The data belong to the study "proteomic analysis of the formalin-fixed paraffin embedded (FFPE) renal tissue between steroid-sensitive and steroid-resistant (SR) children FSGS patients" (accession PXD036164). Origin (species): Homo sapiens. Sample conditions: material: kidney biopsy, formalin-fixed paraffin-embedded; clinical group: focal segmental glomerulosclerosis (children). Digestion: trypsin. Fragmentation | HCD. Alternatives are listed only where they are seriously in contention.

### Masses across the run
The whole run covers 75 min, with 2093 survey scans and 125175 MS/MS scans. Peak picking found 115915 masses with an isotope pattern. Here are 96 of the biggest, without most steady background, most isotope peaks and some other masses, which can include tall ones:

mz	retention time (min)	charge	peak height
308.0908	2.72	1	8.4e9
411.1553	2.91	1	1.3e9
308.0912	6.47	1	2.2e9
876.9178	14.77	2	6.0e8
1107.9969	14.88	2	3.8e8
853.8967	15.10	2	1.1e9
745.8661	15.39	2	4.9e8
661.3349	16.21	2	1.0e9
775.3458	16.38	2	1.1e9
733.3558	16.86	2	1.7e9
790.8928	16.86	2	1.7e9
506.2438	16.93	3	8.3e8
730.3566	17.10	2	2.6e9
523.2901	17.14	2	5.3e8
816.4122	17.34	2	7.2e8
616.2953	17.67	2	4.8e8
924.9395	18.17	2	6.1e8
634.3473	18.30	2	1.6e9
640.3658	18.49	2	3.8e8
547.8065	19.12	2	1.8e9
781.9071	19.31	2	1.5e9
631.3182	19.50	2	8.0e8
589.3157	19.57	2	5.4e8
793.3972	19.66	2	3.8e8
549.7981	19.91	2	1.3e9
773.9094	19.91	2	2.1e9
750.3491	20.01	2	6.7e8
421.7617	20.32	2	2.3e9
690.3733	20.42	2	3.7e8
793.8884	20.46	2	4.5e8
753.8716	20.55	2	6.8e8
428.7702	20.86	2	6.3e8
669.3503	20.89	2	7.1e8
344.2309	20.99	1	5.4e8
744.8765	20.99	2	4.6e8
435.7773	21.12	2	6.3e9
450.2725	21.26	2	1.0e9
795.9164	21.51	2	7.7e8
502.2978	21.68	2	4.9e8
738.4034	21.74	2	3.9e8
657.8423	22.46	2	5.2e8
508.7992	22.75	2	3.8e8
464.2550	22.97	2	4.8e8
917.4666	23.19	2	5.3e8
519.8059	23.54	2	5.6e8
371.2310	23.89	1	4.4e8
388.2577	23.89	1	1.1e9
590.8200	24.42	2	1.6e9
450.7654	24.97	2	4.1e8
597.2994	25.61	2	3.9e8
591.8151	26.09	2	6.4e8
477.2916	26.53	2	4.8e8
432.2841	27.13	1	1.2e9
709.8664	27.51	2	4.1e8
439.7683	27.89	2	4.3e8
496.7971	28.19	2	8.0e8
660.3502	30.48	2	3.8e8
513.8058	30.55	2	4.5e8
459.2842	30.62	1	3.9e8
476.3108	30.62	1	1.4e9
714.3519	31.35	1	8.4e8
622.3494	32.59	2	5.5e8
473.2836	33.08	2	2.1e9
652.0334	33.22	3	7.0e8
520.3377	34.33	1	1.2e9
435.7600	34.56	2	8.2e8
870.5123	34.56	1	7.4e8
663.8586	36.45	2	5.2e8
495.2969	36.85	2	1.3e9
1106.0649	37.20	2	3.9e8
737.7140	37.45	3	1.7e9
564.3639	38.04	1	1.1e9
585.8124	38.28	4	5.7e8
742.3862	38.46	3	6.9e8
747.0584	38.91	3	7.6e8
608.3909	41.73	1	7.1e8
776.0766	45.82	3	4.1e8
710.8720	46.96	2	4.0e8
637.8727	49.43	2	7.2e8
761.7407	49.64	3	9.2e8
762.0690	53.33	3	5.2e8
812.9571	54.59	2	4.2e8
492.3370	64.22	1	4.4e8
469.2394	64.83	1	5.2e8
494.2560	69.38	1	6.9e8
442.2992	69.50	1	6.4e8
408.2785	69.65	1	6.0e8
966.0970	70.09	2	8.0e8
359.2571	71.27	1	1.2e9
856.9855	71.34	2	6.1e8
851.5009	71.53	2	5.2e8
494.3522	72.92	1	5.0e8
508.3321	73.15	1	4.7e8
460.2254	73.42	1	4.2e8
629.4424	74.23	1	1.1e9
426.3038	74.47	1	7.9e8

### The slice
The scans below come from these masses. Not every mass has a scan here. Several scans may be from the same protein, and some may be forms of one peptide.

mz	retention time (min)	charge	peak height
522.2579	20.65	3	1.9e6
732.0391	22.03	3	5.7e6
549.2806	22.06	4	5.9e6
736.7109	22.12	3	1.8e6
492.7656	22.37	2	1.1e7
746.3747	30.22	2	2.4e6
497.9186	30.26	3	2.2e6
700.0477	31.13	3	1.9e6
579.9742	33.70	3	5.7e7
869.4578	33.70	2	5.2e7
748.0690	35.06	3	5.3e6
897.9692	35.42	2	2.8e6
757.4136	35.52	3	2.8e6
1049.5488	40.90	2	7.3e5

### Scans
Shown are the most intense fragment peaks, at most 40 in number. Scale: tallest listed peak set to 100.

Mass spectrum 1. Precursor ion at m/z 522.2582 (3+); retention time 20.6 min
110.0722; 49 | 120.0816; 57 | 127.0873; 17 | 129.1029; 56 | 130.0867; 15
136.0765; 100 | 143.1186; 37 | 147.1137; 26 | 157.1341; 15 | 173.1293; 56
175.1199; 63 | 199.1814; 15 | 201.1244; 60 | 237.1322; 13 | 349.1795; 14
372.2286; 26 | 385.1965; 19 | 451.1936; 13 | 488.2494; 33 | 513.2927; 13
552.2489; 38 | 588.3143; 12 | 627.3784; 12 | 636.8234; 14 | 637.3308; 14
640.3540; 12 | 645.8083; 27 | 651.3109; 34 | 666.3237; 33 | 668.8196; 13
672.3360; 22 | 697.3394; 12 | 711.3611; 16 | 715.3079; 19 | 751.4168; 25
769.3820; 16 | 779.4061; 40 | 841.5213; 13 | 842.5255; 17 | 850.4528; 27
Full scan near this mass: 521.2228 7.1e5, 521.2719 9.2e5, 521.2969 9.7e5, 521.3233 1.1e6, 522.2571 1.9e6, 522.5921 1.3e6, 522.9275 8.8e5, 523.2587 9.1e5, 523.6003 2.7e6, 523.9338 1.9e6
Assignment: DIVH(+57.02)SGLAYTM(+15.99)ER (medium, 65%); else another sequence or form (very low, 35%)
Source protein: Glutamate dehydrogenase 1, mitochondrial (GLUD1, P00367), if the peptide is right
Fragment ions:
110.07 H immonium
136.08 Y immonium
175.12 y1
201.12 a2
451.19 y3
488.25 y4-CH4SO
552.25 y4
636.82 y11-CH4SO²⁺
637.33 y11-CH4SO²⁺ 13C
651.31 y5-CH4SO
666.32 b6
668.82 y11²⁺
715.31 y5
751.42 a7
779.41 b7
850.45 b8

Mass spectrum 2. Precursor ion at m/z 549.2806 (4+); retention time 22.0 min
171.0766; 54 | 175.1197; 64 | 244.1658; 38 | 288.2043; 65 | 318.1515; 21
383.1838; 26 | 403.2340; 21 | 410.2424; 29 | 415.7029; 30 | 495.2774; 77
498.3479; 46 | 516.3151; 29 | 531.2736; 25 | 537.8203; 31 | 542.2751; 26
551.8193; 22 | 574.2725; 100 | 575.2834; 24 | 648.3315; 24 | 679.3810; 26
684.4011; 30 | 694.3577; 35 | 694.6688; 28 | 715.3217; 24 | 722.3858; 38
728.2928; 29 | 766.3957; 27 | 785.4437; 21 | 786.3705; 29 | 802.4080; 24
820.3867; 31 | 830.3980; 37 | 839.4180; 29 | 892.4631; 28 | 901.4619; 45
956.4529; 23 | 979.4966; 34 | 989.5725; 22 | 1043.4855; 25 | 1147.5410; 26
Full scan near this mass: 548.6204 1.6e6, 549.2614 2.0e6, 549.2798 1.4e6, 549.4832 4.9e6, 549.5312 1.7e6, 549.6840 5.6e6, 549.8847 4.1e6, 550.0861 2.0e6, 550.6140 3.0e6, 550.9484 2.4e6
Assignment: ISGASEK(+14.02)DIVHSGLAYTM(+15.99)ER (very low, 25%); else ISGASE(+14.02)KDIVHSGLAYTM(+15.99)ER (very low, 10%); else ISGASEKD(+14.02)IVHSGLAYTM(+15.99)ER (very low, 5%); else another sequence or form (low, 60%)
Source protein: Glutamate dehydrogenase 1, mitochondrial (GLUD1, P00367), if the peptide is right
Fragment ions under the best match:
175.12 y1
648.33 b13²⁺
715.32 y5
802.41 b8
956.45 y8
1043.49 y9

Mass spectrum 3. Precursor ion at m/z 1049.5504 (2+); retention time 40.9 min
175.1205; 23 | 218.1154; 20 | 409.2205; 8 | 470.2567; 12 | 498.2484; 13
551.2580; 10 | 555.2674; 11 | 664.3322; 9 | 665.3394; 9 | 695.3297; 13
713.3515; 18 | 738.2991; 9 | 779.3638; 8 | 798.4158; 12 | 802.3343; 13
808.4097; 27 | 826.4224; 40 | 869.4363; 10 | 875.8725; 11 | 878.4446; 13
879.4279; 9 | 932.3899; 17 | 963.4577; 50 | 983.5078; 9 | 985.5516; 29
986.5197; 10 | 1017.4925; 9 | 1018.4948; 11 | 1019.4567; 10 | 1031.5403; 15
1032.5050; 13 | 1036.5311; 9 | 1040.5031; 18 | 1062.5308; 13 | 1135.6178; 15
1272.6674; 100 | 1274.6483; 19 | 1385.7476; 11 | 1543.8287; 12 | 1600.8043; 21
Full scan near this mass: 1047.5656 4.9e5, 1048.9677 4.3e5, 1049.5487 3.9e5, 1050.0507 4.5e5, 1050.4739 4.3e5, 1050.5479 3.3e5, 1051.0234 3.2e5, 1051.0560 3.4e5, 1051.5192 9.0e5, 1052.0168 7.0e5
Assignment: FGK(+27.99)HGGTIPIVPTAEFQDR (very low, 20%); else (+27.99)-FGKHGGTIPIVPTAEFQDR (very low, 15%); else another sequence or form (medium, 65%)
Source protein: Glutamate dehydrogenase 1, mitochondrial (GLUD1, P00367), if the peptide is right
Fragment ions under the best match:
175.12 y1
470.26 a4
498.25 b4
555.27 b5
695.33 b7-H2O
808.41 b8-H2O
826.42 b8
869.44 y16²⁺
963.46 y8
1062.53 y9
1135.62 b11
1272.67 y11
1385.75 y12
1543.83 y14
1600.80 y15

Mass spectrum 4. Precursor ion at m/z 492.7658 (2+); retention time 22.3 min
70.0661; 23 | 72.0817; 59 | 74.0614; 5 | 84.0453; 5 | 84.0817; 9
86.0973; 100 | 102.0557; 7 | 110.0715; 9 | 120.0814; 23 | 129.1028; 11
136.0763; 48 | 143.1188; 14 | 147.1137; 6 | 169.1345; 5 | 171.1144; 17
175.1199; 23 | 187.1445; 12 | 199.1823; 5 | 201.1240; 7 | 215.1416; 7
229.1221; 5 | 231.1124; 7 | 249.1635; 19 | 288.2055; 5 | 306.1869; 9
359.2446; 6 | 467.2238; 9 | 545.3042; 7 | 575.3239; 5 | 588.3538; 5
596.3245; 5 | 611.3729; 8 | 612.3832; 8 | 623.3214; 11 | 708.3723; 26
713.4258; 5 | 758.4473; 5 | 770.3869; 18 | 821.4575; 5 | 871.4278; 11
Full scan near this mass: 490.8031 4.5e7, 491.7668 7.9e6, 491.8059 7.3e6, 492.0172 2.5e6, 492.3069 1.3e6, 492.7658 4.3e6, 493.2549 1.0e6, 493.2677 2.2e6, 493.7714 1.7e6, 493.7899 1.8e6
Assignment: LTFK(+27.99)YER (fairly high, 90%)
Source protein: Glutamate dehydrogenase 1, mitochondrial (GLUD1, P00367) (or a close relative)
Fragment ions:
74.06 T immonium
84.05 E-H2O immonium
86.10 L/I immonium
102.06 E immonium
120.08 F immonium
136.08 Y immonium
175.12 y1
187.14 a2
215.14 b2
467.22 y3
623.32 y4
770.39 y5
871.43 y6

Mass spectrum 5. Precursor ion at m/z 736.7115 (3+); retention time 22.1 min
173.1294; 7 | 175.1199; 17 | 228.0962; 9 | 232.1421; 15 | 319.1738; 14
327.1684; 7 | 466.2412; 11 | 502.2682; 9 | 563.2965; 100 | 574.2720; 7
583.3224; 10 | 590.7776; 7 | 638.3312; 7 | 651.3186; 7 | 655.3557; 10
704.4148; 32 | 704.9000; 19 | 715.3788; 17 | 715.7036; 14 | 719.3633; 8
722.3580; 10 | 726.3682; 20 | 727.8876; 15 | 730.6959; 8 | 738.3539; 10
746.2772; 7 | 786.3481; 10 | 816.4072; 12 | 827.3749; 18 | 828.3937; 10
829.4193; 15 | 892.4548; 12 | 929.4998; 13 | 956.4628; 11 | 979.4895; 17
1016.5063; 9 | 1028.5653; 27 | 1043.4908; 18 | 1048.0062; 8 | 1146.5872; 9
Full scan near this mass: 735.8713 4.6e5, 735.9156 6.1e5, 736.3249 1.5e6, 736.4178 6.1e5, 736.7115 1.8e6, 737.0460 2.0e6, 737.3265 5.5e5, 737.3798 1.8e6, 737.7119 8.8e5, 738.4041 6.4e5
Assignment: ISGASEK(+28.03)DIVHSGLAYTM(+15.99)ER (very low, 35%); else another sequence or form (medium, 65%)
Source protein: Glutamate dehydrogenase 1, mitochondrial (GLUD1, P00367), if the peptide is right
Fragment ions:
173.13 a2
175.12 y1
583.32 b11²⁺
590.78 y10²⁺
655.36 b13²⁺
715.38 parent-CH4SO³⁺
730.70 parent-H2O³⁺
786.35 y6
816.41 b8
892.45 y8-CH4SO
929.50 b9
956.46 y8
979.49 y9-CH4SO
1028.57 b10
1043.49 y9
1048.01 y19²⁺

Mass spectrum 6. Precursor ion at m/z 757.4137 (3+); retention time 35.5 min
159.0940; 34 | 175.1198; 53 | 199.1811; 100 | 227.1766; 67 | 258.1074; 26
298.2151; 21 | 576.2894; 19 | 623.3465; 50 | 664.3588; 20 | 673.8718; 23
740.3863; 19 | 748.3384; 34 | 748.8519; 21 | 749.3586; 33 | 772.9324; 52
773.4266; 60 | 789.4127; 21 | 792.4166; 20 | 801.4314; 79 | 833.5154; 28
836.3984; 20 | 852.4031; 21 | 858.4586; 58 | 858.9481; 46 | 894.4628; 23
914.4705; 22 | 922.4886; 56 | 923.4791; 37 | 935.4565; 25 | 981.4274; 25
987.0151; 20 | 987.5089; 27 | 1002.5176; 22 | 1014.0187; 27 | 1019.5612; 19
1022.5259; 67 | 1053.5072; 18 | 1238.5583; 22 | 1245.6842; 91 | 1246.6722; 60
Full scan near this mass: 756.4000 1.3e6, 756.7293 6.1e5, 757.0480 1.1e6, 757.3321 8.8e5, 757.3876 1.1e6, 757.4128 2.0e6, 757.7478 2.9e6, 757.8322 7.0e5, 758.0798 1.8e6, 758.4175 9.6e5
Assignment: IIAEGANGPTTPEADK(+28.03)IFLER (medium, 80%); else another sequence or form (very low, 20%)
Source protein: Glutamate dehydrogenase 1, mitochondrial (GLUD1, P00367) (or a close relative), if the peptide is right
Fragment ions:
175.12 y1
199.18 a2
227.18 b2
258.11 internal-AEG
298.22 b3
623.35 y10²⁺
673.87 y11²⁺
772.93 y13²⁺
792.42 y14-H2O²⁺
801.43 y14²⁺
833.52 y6
858.46 y15²⁺
922.49 y17²⁺
987.02 y18²⁺
987.51 y18²⁺ 13C
1014.02 y19-NH3²⁺
1022.53 y19²⁺
1245.68 y10

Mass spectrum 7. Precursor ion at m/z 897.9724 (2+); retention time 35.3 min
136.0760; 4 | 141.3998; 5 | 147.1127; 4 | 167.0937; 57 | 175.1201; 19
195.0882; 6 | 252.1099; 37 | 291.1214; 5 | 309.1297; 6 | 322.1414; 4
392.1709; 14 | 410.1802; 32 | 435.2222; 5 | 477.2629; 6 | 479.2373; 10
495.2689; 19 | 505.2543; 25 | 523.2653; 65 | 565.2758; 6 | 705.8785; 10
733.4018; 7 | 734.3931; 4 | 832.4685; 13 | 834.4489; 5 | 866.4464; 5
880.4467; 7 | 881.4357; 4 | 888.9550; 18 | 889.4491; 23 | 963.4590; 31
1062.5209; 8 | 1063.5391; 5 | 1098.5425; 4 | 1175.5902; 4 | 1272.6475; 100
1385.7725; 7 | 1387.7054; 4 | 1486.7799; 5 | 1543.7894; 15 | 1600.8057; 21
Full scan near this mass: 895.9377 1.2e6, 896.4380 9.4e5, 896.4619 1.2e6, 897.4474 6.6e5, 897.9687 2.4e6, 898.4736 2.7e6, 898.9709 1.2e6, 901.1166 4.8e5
Assignment: H(+57.02)GGTIPIVPTAEFQDR (medium, 65%); else (+57.02)-HGGTIPIVPTAEFQDR (very low, 20%)
Source protein: Glutamate dehydrogenase 1, mitochondrial (GLUD1, P00367)
Fragment ions under the best match:
167.09 a1
175.12 y1
252.11 b2
291.12 b3-H2O
309.13 b3
392.17 b4-H2O
410.18 b4
495.27 a5
505.25 b5-H2O
523.27 b5
565.28 y4
733.40 b7
832.47 b8
888.96 parent-H2O²⁺
889.45 parent-NH3²⁺
963.46 y8
1062.52 y9
1175.59 y10
1272.65 y11
1486.78 y13
1543.79 y14
1600.81 y15

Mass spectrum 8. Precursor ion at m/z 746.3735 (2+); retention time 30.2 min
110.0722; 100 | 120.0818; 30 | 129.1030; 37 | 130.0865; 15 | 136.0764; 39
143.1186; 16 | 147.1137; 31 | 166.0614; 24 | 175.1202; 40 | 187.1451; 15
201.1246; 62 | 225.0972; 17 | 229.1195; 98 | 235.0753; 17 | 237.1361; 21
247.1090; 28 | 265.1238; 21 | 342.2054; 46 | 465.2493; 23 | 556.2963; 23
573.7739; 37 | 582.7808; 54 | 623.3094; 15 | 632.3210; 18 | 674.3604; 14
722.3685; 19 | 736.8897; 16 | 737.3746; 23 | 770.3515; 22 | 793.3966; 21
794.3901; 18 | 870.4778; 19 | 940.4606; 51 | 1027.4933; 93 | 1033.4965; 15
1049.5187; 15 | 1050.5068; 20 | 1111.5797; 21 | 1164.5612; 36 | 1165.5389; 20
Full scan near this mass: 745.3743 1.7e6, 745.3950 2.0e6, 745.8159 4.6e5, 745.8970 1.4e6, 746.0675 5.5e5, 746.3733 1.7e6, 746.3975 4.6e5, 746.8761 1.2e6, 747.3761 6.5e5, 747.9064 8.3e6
Assignment: DIVHSGLAYTMER (high, 99%)
Source protein: Glutamate dehydrogenase 1, mitochondrial (GLUD1, P00367)
Fragment ions:
110.07 H immonium
136.08 Y immonium
175.12 y1
201.12 a2
229.12 b2
237.14 internal-VH
465.25 b4
573.77 y10-H2O²⁺
582.78 y10²⁺
623.31 y11-H2O²⁺
632.32 y11²⁺
770.35 y6
940.46 y8
1027.49 y9
1164.56 y10

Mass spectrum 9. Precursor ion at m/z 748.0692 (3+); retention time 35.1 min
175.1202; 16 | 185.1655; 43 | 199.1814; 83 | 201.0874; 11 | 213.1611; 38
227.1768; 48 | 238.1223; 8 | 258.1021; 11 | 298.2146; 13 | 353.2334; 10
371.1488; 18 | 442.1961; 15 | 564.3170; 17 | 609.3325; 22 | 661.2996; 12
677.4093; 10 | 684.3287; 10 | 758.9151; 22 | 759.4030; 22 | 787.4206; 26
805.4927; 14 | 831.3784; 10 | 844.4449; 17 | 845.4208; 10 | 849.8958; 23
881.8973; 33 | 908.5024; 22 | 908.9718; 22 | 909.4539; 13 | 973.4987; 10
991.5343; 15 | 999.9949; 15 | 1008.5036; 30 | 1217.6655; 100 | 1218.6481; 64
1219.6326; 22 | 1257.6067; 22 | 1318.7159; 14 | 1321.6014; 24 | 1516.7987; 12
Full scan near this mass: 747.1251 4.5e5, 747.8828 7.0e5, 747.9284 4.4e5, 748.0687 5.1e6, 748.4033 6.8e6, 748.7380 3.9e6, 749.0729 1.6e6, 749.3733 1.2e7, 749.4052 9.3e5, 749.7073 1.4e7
Assignment: IIAEGANGPTTPEADKIFLER (high, 99%)
Source protein: Glutamate dehydrogenase 1, mitochondrial (GLUD1, P00367) (or a close relative)
Fragment ions:
175.12 y1
199.18 a2
201.09 internal-AE
227.18 b2
298.21 b3
564.32 y4
609.33 y10²⁺
677.41 y5
758.92 y13²⁺
787.42 y14²⁺
805.49 y6
844.44 y15²⁺
999.99 y19-NH3²⁺
1008.50 y19²⁺
1217.67 y10
1318.72 y11
1516.80 y13

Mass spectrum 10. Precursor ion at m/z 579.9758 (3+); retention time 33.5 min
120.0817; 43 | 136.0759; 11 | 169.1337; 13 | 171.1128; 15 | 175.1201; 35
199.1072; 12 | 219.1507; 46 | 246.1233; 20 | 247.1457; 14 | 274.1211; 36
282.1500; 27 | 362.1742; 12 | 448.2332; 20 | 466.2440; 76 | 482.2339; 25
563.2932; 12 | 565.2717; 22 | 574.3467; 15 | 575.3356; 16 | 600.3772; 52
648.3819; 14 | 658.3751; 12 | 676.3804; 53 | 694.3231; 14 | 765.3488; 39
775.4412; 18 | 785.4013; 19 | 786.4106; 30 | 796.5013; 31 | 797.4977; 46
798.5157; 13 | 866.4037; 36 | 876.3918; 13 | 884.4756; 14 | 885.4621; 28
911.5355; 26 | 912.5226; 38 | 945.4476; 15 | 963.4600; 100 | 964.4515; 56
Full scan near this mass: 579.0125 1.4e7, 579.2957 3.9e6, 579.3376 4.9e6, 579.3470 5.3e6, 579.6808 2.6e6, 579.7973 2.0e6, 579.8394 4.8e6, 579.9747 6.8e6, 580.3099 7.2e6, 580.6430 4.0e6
Assignment: HGGTIPIVPTAEFQDR (high, 99%)
Source protein: Glutamate dehydrogenase 1, mitochondrial (GLUD1, P00367)
Fragment ions:
120.08 F immonium
171.11 internal-PT-CO
175.12 y1
199.11 internal-PT
282.15 b6²⁺
448.23 b5-H2O
466.24 b5
482.23 y8²⁺
563.29 b6
565.27 y4
648.38 a7
658.38 b7-H2O
676.38 b7
694.32 y5
765.35 y6
775.44 b8
866.40 y7
945.45 y8-H2O
963.46 y8

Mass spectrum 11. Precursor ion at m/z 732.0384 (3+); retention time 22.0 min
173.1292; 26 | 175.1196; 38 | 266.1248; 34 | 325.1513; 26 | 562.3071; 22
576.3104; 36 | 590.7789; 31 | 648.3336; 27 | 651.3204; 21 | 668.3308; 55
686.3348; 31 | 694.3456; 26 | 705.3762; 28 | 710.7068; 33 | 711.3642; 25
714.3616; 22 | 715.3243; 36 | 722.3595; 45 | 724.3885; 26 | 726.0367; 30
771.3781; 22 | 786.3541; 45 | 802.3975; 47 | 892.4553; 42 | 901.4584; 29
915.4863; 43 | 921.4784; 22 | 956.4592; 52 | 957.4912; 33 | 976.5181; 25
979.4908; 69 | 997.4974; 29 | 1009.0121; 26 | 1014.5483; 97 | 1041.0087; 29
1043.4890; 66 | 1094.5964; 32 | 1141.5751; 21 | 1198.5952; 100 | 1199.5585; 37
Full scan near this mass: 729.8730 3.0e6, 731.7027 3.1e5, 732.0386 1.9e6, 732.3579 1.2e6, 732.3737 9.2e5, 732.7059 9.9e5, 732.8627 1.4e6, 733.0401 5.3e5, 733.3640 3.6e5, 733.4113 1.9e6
Assignment: no peptide assigned

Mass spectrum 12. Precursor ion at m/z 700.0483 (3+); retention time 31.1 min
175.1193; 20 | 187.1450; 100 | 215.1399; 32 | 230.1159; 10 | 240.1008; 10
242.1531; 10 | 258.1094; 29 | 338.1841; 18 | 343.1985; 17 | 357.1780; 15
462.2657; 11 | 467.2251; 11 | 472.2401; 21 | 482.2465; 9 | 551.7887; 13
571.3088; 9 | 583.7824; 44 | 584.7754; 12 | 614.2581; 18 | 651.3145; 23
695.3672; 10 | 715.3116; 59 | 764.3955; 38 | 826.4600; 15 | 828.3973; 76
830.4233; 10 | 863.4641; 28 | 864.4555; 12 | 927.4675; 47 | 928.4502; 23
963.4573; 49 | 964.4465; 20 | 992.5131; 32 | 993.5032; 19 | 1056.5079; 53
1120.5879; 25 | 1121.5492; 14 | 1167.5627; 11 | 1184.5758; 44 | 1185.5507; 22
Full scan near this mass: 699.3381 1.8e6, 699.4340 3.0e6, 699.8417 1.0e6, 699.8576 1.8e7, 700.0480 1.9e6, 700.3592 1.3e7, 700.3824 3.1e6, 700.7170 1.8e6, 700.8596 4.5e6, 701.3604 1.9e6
Assignment: FGK(+28.03)HGGTIPIVPTAEFQDR (very low, 35%); else another sequence or form (medium, 65%)
Source protein: Glutamate dehydrogenase 1, mitochondrial (GLUD1, P00367), if the peptide is right
Fragment ions:
175.12 y1
462.27 b9²⁺
695.37 b7-H2O
826.46 b8
963.46 y8

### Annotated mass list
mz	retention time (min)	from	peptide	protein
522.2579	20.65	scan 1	DIVH(+57.02)SGLAYTM(+15.99)ER (uncertain)	GLUD1, if the peptide is right
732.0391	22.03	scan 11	no label	-
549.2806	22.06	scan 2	ISGASEK(+14.02)DIVHSGLAYTM(+15.99)ER (only a guess)	GLUD1, if the peptide is right
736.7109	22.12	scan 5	ISGASEK(+28.03)DIVHSGLAYTM(+15.99)ER (only a guess)	GLUD1, if the peptide is right
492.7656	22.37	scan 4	LTFK(+27.99)YER	GLUD1 (or a close relative)
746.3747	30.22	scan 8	DIVHSGLAYTMER	GLUD1
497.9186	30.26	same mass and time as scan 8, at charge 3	DIVHSGLAYTMER	GLUD1
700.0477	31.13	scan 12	FGK(+28.03)HGGTIPIVPTAEFQDR (only a guess)	GLUD1, if the peptide is right
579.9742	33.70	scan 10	HGGTIPIVPTAEFQDR	GLUD1
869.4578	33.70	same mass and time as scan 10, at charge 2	HGGTIPIVPTAEFQDR	GLUD1
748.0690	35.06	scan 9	IIAEGANGPTTPEADKIFLER	GLUD1 (or a close relative)
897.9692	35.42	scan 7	H(+57.02)GGTIPIVPTAEFQDR (site uncertain)	GLUD1
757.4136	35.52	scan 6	IIAEGANGPTTPEADK(+28.03)IFLER (uncertain)	GLUD1 (or a close relative), if the peptide is right
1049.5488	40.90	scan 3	FGK(+27.99)HGGTIPIVPTAEFQDR (only a guess)	GLUD1, if the peptide is right

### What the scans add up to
- Scans 4, 7, 8, 9 and 10: 4 peptides of Glutamate dehydrogenase 1, mitochondrial (GLUD1, P00367). These scans cover residues 400-420, 454-460, 481-496 and 504-516 of its 558 residues. 2 of the peptides could also come from a close relative. Scans 1, 2, 3, 5, 6 and 12 may belong here too.